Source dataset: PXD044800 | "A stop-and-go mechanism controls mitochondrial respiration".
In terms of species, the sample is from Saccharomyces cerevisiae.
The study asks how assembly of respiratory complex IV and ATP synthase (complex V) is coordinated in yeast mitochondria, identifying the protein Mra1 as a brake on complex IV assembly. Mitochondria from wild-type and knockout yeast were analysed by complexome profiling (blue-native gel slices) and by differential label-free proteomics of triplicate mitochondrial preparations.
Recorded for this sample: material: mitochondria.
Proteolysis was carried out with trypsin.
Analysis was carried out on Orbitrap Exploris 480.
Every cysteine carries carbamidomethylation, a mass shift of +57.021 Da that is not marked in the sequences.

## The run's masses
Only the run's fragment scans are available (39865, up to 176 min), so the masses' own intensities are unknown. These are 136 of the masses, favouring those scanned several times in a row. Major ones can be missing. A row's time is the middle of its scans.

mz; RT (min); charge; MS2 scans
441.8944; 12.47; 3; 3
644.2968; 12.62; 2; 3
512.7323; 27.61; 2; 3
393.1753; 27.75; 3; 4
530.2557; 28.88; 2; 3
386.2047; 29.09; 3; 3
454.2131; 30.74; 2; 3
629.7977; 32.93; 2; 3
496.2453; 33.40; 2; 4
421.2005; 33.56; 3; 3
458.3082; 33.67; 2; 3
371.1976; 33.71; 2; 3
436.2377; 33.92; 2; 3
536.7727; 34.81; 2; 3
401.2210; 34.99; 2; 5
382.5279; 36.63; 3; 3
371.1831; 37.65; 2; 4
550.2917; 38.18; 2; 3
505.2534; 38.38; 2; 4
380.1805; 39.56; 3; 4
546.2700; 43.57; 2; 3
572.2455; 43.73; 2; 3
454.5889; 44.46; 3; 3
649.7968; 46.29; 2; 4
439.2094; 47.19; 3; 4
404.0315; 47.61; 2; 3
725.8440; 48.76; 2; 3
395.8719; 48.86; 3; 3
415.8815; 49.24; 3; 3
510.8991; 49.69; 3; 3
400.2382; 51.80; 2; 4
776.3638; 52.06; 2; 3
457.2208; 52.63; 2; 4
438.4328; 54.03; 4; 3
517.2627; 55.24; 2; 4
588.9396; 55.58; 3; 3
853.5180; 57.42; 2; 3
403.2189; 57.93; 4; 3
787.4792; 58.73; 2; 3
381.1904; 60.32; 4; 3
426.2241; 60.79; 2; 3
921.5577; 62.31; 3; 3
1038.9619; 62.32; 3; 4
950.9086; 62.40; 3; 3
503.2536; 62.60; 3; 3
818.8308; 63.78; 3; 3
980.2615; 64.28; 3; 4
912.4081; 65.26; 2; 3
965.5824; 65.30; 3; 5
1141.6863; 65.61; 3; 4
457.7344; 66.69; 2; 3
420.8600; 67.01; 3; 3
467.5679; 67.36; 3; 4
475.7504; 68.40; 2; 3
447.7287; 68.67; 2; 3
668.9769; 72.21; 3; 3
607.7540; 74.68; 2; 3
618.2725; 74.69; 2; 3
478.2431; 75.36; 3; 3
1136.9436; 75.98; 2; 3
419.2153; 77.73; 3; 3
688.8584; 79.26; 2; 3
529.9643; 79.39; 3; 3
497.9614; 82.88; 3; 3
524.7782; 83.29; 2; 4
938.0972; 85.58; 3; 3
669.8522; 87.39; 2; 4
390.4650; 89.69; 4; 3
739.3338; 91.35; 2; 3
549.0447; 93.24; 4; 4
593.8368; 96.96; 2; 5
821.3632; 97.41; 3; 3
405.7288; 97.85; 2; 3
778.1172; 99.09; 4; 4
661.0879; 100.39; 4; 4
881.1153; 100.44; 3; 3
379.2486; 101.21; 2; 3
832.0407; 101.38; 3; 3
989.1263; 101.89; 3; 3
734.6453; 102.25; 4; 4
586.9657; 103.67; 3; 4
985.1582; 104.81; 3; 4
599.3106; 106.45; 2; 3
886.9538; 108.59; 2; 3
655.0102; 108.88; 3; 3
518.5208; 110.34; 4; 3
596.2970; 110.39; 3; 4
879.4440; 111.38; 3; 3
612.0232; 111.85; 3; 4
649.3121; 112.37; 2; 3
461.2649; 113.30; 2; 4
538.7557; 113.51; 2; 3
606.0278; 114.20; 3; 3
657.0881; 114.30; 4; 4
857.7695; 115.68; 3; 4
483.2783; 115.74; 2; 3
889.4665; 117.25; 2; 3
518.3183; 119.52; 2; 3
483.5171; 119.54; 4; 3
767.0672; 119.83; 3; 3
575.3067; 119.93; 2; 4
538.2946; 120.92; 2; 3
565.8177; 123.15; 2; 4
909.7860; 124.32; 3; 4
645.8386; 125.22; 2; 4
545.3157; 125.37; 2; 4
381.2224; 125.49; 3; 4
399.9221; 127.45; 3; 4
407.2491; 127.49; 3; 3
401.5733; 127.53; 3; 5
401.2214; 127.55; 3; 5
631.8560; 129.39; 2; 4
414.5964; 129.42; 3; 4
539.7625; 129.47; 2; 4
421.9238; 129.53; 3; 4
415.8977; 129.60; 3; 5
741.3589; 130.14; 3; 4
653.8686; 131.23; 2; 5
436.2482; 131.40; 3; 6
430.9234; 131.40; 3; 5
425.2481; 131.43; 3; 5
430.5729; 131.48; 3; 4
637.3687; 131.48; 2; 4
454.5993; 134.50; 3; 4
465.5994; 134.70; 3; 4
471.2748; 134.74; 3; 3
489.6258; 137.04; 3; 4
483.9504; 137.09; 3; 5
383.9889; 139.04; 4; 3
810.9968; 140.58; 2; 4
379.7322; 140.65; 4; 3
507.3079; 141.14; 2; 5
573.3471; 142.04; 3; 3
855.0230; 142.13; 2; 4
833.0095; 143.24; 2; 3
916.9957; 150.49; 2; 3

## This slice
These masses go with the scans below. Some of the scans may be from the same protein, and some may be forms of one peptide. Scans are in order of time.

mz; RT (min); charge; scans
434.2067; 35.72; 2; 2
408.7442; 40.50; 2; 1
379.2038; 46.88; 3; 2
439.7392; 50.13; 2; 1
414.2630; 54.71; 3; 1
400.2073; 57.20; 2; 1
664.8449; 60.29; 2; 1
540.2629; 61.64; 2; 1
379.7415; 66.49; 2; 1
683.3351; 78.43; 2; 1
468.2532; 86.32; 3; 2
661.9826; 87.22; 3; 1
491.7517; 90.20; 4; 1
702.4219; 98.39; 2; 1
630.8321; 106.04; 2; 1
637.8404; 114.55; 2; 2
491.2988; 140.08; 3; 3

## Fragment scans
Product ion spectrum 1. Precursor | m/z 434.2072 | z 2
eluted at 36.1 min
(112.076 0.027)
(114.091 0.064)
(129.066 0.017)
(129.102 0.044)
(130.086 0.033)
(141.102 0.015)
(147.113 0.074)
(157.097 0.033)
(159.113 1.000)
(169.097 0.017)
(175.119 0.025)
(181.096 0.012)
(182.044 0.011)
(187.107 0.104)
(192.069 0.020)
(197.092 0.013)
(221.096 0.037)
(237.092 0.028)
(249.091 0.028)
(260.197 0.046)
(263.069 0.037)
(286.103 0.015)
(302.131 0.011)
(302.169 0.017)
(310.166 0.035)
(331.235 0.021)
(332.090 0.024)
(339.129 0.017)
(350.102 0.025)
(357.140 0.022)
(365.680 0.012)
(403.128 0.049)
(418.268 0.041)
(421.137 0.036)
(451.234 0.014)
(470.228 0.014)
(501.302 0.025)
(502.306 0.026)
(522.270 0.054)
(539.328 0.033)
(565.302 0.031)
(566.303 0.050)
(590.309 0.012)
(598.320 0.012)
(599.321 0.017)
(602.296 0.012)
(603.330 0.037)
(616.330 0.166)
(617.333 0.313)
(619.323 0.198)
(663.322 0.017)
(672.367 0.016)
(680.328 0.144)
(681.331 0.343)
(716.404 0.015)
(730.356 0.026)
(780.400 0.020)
Peptide call: M(ox)TPAM(diox)IR
How sure: about even, 40%
Protein: Cytochrome c oxidase assembly factor 3, mitochondrial (COA3, Q3E7B2), if the peptide is right
Peak identities:
175.119 → y1
221.096 → a2
249.091 → b2
310.166 → y5 2+
451.234 → y3
522.270 → y4
602.296 → y5-NH3
619.323 → y5

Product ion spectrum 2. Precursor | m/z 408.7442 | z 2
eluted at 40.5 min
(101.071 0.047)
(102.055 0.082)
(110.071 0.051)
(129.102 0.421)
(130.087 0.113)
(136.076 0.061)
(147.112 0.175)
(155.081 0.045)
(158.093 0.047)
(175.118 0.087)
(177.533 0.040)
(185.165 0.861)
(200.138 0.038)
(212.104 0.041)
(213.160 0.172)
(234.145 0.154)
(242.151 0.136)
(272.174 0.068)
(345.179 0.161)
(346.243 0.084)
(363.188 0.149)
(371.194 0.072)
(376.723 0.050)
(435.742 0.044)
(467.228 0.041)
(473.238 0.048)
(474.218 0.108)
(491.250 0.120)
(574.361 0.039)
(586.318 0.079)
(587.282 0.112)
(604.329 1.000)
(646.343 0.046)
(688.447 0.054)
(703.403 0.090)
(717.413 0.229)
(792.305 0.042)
Peptide call: VILQESK
How sure: almost certain, 99%
Protein: Uncharacterized protein YDL183C (YDL183C, P48569)
Peak identities:
101.071 → imm(Q)
102.055 → imm(E)
129.102 → y1-H2O
130.087 → y1-NH3
147.112 → y1
185.165 → a2
213.160 → b2
234.145 → y2
242.151 → int LQ
345.179 → y3-H2O
363.188 → y3
371.194 → int LQE
473.238 → y4-H2O
474.218 → y4-NH3
491.250 → y4
586.318 → y5-H2O
604.329 → y5
717.413 → y6

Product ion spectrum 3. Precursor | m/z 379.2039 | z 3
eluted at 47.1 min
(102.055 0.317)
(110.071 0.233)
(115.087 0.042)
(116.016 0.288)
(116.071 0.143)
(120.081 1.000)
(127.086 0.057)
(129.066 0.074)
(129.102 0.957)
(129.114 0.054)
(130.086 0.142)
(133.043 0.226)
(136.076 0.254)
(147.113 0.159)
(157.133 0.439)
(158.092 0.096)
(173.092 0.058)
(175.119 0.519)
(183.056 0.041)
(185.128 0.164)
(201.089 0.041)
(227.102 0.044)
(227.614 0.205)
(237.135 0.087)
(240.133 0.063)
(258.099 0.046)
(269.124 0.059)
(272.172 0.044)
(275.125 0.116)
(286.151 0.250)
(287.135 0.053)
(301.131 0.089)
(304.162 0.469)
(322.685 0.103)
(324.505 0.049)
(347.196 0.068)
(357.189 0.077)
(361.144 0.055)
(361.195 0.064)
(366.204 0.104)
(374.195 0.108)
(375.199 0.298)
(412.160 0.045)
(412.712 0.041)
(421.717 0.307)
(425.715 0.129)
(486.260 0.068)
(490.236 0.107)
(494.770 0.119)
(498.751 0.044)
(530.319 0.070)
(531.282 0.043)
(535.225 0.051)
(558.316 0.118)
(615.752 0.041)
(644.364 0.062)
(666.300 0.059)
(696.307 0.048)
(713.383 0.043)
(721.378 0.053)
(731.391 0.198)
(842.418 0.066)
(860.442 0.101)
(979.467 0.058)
Peptide call: KLETATSETR
How sure: less likely, 30%
Protein: Elongation factor 3B (HEF3, P53978), if the peptide is right
Peak identities:
102.055 → imm(E)
129.114 → imm(R)
158.092 → y1-NH3
175.119 → y1
322.685 → b6 2+
357.189 → b7-H2O 2+
366.204 → b7 2+
421.717 → b8-H2O 2+
644.364 → b6
713.383 → b7-H2O
731.391 → b7
842.418 → b8-H2O
860.442 → b8

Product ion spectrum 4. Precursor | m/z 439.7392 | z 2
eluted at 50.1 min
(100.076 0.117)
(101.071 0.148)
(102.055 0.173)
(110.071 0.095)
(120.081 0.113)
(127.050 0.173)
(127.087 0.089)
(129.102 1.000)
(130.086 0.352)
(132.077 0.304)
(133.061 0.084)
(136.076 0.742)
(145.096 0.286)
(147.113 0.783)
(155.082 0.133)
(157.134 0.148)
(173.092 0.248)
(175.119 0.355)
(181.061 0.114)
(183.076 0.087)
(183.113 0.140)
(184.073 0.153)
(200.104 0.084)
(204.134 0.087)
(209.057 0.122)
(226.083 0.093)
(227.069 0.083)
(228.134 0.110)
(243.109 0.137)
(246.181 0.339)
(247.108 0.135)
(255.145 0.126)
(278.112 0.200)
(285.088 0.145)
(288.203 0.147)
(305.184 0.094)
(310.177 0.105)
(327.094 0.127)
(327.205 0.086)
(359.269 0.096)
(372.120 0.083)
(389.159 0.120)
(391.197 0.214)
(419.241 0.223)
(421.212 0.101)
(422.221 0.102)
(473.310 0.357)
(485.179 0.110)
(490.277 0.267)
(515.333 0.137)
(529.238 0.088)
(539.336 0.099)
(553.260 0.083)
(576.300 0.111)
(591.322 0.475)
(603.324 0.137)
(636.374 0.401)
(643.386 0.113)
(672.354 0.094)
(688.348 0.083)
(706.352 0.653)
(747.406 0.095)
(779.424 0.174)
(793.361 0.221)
Peptide call: NQYNIVK
How sure: almost certain, 98%
Protein: Protein PET111, mitochondrial (PET111, P08468)
Peak identities:
101.071 → imm(Q)
129.102 → y1-H2O
130.086 → y1-NH3
136.076 → imm(Y)
147.113 → y1
226.083 → b2-NH3
243.109 → b2
246.181 → y2
310.177 → y5-NH3 2+
327.205 → int NIV
359.269 → y3
391.197 → int YNI
473.310 → y4
636.374 → y5
747.406 → y6-NH3

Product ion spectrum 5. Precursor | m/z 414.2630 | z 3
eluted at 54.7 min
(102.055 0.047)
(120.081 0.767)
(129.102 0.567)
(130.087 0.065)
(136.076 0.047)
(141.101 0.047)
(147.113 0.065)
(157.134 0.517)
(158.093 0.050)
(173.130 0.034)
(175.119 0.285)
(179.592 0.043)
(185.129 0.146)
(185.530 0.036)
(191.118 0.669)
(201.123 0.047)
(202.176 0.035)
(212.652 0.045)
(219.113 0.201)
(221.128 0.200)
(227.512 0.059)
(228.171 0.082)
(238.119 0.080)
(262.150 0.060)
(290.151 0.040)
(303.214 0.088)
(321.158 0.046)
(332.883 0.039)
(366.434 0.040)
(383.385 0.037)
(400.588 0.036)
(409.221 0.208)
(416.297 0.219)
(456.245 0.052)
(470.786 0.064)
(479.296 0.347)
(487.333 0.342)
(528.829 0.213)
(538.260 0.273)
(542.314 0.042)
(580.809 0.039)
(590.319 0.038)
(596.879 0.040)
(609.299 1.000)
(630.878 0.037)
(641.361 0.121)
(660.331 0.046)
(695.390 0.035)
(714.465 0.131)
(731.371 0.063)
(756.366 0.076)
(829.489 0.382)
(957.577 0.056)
Peptide call: AIVKDNIALKR
How sure: almost certain, 99%
Protein: Small ribosomal subunit protein uS13m (SWS2, P53937)
Peak identities:
157.134 → a2
158.093 → y1-NH3
175.119 → y1
185.129 → b2
303.214 → y2
416.297 → y3
470.786 → y8-NH3 2+
479.296 → y8 2+
487.333 → y4
528.829 → y9 2+
641.361 → b6
714.465 → y6
829.489 → y7
957.577 → y8
Likely also present: AFAEAYR, 2+, precursor 414.21. Ions: b2 219.113, b3 290.151, y3 409.221, y4 538.260, y5 609.299, y6 756.366

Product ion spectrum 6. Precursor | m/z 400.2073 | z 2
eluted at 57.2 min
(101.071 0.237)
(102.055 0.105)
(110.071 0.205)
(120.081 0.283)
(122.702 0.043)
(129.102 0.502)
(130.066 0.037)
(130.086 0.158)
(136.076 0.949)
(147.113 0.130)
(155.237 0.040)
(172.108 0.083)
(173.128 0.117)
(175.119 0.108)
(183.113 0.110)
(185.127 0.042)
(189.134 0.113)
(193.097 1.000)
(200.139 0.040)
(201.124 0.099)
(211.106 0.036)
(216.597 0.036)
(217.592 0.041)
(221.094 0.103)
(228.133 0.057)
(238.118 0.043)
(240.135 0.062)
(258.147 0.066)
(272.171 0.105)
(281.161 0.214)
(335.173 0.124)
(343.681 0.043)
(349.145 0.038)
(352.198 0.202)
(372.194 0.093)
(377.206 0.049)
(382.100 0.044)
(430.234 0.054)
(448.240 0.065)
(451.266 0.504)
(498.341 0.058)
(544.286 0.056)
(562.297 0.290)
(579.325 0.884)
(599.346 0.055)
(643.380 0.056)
Peptide call: unknown

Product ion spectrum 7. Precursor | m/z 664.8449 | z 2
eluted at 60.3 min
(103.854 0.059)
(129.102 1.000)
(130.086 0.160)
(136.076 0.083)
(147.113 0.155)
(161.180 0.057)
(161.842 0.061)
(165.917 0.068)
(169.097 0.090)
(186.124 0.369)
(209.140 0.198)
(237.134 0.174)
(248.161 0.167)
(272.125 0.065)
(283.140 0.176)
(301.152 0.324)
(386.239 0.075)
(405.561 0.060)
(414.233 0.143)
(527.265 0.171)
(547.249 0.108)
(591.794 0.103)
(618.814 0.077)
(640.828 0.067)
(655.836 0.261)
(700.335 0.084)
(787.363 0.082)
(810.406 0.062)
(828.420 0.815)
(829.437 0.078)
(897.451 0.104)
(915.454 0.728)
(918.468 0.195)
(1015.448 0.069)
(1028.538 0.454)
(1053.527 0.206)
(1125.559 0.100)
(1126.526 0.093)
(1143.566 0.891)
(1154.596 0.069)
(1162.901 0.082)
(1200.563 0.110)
Peptide call: unassigned

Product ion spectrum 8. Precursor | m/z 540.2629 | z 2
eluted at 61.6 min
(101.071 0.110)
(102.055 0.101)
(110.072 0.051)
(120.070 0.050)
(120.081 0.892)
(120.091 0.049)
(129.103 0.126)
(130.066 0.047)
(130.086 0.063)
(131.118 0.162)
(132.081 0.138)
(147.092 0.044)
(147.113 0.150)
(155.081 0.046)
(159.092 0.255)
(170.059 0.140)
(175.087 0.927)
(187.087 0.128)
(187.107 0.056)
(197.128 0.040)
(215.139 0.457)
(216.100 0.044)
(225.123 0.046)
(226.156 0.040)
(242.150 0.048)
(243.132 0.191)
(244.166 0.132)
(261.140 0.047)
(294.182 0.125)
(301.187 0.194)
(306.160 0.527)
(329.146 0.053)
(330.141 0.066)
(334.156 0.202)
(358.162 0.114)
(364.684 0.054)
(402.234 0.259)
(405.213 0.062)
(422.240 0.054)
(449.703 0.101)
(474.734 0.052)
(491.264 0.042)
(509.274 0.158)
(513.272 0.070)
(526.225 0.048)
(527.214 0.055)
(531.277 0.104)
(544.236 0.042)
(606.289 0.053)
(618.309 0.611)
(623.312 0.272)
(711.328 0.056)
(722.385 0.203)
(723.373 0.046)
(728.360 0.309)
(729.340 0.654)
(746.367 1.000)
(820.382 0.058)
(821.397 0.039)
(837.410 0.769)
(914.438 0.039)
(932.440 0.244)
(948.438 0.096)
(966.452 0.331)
Peptide call: FWQSETGPK
How sure: almost certain, 99%
Protein: Mitochondrial pyruvate carrier 2 (MPC2, P38857)
Peak identities:
101.071 → imm(Q)
102.055 → imm(E)
120.081 → imm(F)
129.103 → y1-H2O
130.086 → y1-NH3
147.113 → y1
155.081 → int GP
159.092 → imm(W)
226.156 → y2-H2O
244.166 → y2
301.187 → y3
306.160 → a2
334.156 → b2
364.684 → y7-H2O 2+
402.234 → y4
513.272 → y5-H2O
531.277 → y5
618.309 → y6
728.360 → y7-H2O
729.340 → y7-NH3
746.367 → y7
914.438 → y8-H2O
932.440 → y8
Likely also present: LQDVNSQFK, 2+, precursor 539.78. Ions: b2 242.150, y2 294.182, y3 422.240, y4 509.274, y5 623.312, y6 722.385, y7 837.410

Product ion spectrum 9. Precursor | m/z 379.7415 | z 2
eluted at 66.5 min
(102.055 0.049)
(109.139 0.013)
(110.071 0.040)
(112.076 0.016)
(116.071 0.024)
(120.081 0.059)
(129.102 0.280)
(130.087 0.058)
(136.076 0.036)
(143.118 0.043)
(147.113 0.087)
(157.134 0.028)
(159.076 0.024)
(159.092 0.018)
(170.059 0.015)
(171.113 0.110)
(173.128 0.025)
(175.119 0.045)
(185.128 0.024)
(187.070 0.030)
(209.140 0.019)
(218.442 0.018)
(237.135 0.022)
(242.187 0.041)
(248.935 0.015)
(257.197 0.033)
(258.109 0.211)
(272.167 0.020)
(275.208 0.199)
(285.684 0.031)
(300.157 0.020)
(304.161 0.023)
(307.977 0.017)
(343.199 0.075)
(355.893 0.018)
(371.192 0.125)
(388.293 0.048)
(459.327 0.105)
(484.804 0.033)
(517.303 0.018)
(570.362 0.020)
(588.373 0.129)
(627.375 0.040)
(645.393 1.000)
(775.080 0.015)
Peptide call: GLEAIKK
How sure: almost certain, 98%
Protein: Diphthine methyl ester synthase (DPH5, P32469)
Peak identities:
102.055 → imm(E)
129.102 → y1-H2O
130.087 → y1-NH3
143.118 → a2
147.113 → y1
171.113 → b2
257.197 → y2-H2O
275.208 → y2
285.684 → y5-H2O 2+
300.157 → b3
343.199 → a4
371.192 → b4
388.293 → y3
459.327 → y4
570.362 → y5-H2O
588.373 → y5

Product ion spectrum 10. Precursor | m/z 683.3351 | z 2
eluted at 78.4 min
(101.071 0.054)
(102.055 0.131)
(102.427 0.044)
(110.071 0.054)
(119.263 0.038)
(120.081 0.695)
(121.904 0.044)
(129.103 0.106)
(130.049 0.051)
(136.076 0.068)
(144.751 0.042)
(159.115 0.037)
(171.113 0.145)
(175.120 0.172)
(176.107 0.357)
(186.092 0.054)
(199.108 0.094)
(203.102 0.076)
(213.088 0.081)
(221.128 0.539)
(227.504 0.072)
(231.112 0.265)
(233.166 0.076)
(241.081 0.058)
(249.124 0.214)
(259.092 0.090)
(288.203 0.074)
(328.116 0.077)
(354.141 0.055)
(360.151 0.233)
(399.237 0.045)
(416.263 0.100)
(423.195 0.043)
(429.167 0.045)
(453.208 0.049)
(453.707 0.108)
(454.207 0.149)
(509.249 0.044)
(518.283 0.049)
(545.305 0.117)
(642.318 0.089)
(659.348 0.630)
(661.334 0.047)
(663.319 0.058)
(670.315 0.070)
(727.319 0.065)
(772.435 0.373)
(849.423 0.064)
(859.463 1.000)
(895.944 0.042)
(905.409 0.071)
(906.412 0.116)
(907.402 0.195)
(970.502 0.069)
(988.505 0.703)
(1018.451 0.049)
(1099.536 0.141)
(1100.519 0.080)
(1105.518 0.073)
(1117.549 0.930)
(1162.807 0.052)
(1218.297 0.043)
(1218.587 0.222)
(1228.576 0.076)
Peptide call: FTEESINEQIR
How sure: almost certain, 99%
Protein: Cytochrome B pre-mRNA-processing protein 6 (CBP6, P07253)
Peak identities:
101.071 → imm(Q)
102.055 → imm(E)
120.081 → imm(F)
175.120 → y1
221.128 → a2
231.112 → b2-H2O
241.081 → int EE-H2O
249.124 → b2
259.092 → int EE
288.203 → y2
399.237 → y3-NH3
416.263 → y3
545.305 → y4
642.318 → y5-NH3
659.348 → y5
772.435 → y6
859.463 → y7
970.502 → y8-H2O
988.505 → y8
1099.536 → y9-H2O
1100.519 → y9-NH3
1117.549 → y9
1218.587 → y10

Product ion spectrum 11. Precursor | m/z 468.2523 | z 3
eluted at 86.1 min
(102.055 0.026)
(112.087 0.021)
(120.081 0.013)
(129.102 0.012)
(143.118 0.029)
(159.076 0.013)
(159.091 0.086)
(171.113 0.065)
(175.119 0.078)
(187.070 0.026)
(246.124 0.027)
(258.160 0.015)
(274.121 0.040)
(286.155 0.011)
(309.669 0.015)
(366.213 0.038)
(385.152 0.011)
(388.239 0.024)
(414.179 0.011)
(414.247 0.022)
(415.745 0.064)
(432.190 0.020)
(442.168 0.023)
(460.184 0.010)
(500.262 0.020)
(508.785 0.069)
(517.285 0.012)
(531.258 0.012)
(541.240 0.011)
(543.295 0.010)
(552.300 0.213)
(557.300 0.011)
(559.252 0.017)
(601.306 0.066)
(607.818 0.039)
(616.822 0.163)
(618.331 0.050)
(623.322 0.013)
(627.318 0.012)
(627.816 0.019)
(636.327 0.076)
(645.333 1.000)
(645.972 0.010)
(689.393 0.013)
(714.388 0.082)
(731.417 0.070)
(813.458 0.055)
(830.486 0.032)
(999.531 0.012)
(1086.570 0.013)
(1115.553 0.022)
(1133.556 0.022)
Peptide call: IGESWVITEGRR
How sure: almost certain, 99%
Protein: Cytochrome c oxidase subunit 26, mitochondrial (COX26, Q2V2P9)
Peak identities:
102.055 → imm(E)
112.087 → imm(R-NH3)
143.118 → a2
159.076 → int GE-CO
159.091 → imm(W)
171.113 → b2
175.119 → y1
187.070 → int GE
246.124 → int SW-CO
258.160 → int WV-CO
274.121 → int SW
286.155 → int WV
309.669 → y5 2+
366.213 → y6 2+
388.239 → y3
415.745 → y7 2+
460.184 → int GESW
500.262 → y4-NH3
508.785 → y8 2+
517.285 → y4
543.295 → y9-H2O 2+
552.300 → y9 2+
601.306 → y5-NH3
607.818 → y10-H2O 2+
616.822 → y10 2+
618.331 → y5
636.327 → y11-H2O 2+
645.333 → y11 2+
714.388 → y6-NH3
731.417 → y6
813.458 → y7-NH3
830.486 → y7
999.531 → y8-NH3
1086.570 → y9-NH3

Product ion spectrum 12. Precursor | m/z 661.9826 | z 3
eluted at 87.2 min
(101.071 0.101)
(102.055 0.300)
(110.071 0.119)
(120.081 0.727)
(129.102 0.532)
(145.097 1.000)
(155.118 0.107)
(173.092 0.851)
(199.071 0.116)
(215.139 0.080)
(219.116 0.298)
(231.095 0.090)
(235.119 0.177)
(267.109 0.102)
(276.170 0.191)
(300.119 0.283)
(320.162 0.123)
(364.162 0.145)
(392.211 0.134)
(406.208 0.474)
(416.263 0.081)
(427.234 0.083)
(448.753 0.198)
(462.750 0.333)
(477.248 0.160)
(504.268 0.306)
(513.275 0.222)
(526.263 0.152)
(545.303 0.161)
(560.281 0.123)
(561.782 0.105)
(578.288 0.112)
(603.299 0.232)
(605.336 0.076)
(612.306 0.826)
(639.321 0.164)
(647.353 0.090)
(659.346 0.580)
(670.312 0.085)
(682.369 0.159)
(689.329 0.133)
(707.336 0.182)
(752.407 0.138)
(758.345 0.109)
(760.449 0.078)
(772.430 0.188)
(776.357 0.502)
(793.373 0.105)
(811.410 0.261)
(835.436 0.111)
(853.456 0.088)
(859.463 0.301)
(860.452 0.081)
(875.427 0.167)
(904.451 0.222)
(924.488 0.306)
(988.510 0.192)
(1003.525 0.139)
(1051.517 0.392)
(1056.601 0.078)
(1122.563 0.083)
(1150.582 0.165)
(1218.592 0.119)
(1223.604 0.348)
Compared with scan 10, the neutral mass is about 618.27 Da heavier. Recurring here: that scan's y3, y4, y5, y6, y7, y8 and y10.
Peptide call: M(ox)VDEKFTEESINEQIR
How sure: highly likely, 90%
Protein: Cytochrome B pre-mRNA-processing protein 6 (CBP6, P07253)
Peak identities:
101.071 → imm(Q)
102.055 → imm(E)
120.081 → imm(F)
219.116 → a2
416.263 → y3
545.303 → y4
659.346 → y5
772.430 → y6
859.463 → y7
988.510 → y8
1218.592 → y10

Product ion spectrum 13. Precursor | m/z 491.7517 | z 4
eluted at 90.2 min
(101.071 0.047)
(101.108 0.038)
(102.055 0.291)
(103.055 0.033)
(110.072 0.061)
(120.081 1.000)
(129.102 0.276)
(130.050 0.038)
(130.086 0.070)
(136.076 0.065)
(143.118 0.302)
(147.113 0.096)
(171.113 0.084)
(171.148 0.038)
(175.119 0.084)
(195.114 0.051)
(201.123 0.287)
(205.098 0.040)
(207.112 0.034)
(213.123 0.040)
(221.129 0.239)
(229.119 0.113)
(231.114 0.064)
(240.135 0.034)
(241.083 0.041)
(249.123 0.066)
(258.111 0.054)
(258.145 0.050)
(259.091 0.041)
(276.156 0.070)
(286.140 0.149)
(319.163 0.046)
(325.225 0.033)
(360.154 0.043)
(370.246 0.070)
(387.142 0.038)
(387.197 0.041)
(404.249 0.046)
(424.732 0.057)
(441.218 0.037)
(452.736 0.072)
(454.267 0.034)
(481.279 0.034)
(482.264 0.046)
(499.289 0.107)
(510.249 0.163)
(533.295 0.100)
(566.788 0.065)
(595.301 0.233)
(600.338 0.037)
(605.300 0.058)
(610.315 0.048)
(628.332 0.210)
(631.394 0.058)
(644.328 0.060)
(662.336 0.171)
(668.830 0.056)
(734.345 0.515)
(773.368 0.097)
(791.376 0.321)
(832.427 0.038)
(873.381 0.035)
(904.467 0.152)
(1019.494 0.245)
Peptide call: KIQEEFGLDLEEEKEK
How sure: almost certain, 99%
Protein: Protein PET100, mitochondrial (PET100, P38958)
Peak identities:
101.071 → imm(Q)
101.108 → a1
102.055 → imm(E)
120.081 → imm(F)
129.102 → y1-H2O
130.086 → y1-NH3
143.118 → int GL-CO
147.113 → y1
171.113 → int GL
201.123 → int LD-CO
205.098 → int FG
229.119 → int LD
241.083 → int EE-H2O
258.111 → int QE
258.145 → y2-H2O
259.091 → int EE
276.156 → y2
286.140 → int GLD
370.246 → b3
404.249 → y3
452.736 → y7 2+
481.279 → b4-H2O
482.264 → b4-NH3
499.289 → b4
510.249 → y8 2+
533.295 → y4
566.788 → y9 2+
595.301 → y10 2+
600.338 → a5
610.315 → b5-H2O
628.332 → b5
644.328 → y5-H2O
662.336 → y5
668.830 → y11 2+
773.368 → y6-H2O
791.376 → y6
832.427 → b7
904.467 → y7
1019.494 → y8

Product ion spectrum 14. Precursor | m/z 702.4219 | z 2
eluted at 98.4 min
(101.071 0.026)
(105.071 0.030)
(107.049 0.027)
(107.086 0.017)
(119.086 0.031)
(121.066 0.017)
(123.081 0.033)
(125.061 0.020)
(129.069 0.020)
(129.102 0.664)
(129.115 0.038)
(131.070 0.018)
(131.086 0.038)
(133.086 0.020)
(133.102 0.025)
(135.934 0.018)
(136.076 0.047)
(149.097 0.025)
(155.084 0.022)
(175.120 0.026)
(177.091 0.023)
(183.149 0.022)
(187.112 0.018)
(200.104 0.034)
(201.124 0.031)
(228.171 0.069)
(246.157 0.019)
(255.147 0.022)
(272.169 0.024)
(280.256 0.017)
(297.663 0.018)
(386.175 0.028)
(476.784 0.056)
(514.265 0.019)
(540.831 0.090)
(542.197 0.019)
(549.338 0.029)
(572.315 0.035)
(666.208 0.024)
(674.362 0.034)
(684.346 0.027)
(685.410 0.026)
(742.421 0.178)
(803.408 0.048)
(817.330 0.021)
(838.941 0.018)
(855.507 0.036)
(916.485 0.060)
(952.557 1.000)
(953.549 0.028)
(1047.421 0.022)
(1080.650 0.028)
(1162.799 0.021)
Peptide call: (pyro)-QLVKPIGLTQAPR
How sure: almost certain, 99%
Protein: Mitochondrial ATPase complex subunit ATP10 (ATP10, P18496)
Peak identities:
101.071 → imm(Q)
129.115 → imm(R)
175.120 → y1
200.104 → int QA
228.171 → int VK
255.147 → y2-NH3
272.169 → y2
476.784 → y9 2+
540.831 → y10 2+
549.338 → b5
572.315 → y5
685.410 → y6
742.421 → y7
855.507 → y8
952.557 → y9
1080.650 → y10

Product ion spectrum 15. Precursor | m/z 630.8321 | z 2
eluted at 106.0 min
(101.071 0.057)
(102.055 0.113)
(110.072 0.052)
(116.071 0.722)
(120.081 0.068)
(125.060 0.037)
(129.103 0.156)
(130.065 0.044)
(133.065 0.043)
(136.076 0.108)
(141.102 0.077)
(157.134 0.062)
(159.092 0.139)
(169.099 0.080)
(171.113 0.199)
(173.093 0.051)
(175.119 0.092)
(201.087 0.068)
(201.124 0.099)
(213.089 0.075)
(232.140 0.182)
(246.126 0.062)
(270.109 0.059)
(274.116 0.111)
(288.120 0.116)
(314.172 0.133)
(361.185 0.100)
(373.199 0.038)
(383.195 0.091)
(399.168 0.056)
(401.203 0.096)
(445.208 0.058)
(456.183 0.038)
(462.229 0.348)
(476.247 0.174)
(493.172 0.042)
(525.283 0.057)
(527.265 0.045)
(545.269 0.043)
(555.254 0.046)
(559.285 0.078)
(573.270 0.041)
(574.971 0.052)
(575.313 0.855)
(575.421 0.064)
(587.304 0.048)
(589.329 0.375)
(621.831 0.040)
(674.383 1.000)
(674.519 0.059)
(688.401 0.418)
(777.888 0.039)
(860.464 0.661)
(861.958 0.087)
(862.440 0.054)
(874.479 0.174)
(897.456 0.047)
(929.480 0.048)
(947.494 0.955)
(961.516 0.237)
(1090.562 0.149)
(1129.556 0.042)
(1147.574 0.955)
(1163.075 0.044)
Peptide call: IGE(me)SWVITEGR
How sure: highly likely, 90%
Protein: Cytochrome c oxidase subunit 26, mitochondrial (COX26, Q2V2P9)
Peak identities:
102.055 → imm(E)
159.092 → imm(W)
171.113 → b2
173.093 → int GE(me)-CO
175.119 → y1
201.087 → int GE(me)
232.140 → y2
246.126 → int SW-CO
270.109 → int GE(me)S-H2O
274.116 → int SW
288.120 → int GE(me)S
314.172 → b3
361.185 → y3
383.195 → b4-H2O
401.203 → b4
445.208 → y4-NH3
462.229 → y4
575.313 → y5
621.831 → precursor-H2O 2+
674.383 → y6
860.464 → y7
929.480 → y8-H2O
947.494 → y8
1090.562 → y9
1129.556 → y10-H2O
1147.574 → y10

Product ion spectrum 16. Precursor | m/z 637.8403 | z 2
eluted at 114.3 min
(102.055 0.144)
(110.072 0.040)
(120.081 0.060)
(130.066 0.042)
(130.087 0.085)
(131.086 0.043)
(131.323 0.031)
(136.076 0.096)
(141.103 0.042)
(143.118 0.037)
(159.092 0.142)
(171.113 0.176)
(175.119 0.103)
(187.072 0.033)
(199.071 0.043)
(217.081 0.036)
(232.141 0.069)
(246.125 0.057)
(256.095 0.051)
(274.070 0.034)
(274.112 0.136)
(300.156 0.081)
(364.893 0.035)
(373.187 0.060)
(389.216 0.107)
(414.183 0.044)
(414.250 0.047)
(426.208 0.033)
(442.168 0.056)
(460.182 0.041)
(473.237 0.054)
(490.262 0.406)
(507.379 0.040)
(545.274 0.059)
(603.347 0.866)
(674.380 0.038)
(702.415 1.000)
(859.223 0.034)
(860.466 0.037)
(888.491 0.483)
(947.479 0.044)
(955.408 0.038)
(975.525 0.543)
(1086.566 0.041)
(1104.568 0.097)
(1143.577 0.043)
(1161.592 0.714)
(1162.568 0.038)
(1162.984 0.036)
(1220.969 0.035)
Relative to scan 15, the neutral mass is about 14.02 Da heavier. The peaks in common include that scan's b2. Moved by the same mass: that scan's y9 to 1104.568, y10 to 1161.592.
Peptide call: IGESWVITE(me)GR(me)
How sure: highly likely, 90%
Protein: Cytochrome c oxidase subunit 26, mitochondrial (COX26, Q2V2P9)
Peak identities:
102.055 → imm(E)
143.118 → a2
159.092 → imm(W)
171.113 → b2
187.072 → int GE
199.071 → int ES-H2O
217.081 → int ES
300.156 → b3
373.187 → int SWV
389.216 → y3
460.182 → int GESW
473.237 → y4-NH3
490.262 → y4
603.347 → y5
702.415 → y6
888.491 → y7
975.525 → y8
1104.568 → y9
1143.577 → y10-H2O
1161.592 → y10

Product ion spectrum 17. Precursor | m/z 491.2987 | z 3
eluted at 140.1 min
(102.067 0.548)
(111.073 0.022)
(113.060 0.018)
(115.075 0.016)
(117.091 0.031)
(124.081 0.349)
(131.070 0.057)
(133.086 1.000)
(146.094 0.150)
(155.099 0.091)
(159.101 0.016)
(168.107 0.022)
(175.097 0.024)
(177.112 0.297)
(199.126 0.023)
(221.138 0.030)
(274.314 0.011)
Peptide call: no reliable match

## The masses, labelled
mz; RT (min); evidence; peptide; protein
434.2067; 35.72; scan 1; M(ox)TPAM(diox)IR (only a guess); COA3, if the peptide is right
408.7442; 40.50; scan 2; VILQESK; YDL183C
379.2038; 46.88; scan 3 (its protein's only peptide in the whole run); KLETATSETR (only a guess); HEF3, if the peptide is right (rests on one peptide)
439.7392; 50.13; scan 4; NQYNIVK; PET111
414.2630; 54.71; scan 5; AIVKDNIALKR; SWS2
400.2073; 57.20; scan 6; unknown; -
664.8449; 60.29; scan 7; unknown; -
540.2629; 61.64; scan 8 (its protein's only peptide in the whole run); FWQSETGPK; MPC2 (rests on one peptide)
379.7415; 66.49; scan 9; GLEAIKK; DPH5
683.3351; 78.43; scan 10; FTEESINEQIR; CBP6
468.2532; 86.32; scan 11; IGESWVITEGRR; COX26
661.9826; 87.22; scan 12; M(ox)VDEKFTEESINEQIR; CBP6
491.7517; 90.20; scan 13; KIQEEFGLDLEEEKEK; PET100
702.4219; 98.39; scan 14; (pyro)-QLVKPIGLTQAPR; ATP10
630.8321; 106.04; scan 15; IGE(me)SWVITEGR; COX26
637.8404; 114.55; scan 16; IGESWVITE(me)GR(me); COX26
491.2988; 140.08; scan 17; unknown; -

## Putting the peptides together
- Scans 10 and 12: 2 peptides of Cytochrome B pre-mRNA-processing protein 6 (CBP6, P07253). These scans cover residues 91-106 of its 162 residues.
- Scans 11, 15 and 16: 2 peptides of Cytochrome c oxidase subunit 26, mitochondrial (COX26, Q2V2P9). These scans cover residues 24-35 of its 66 residues.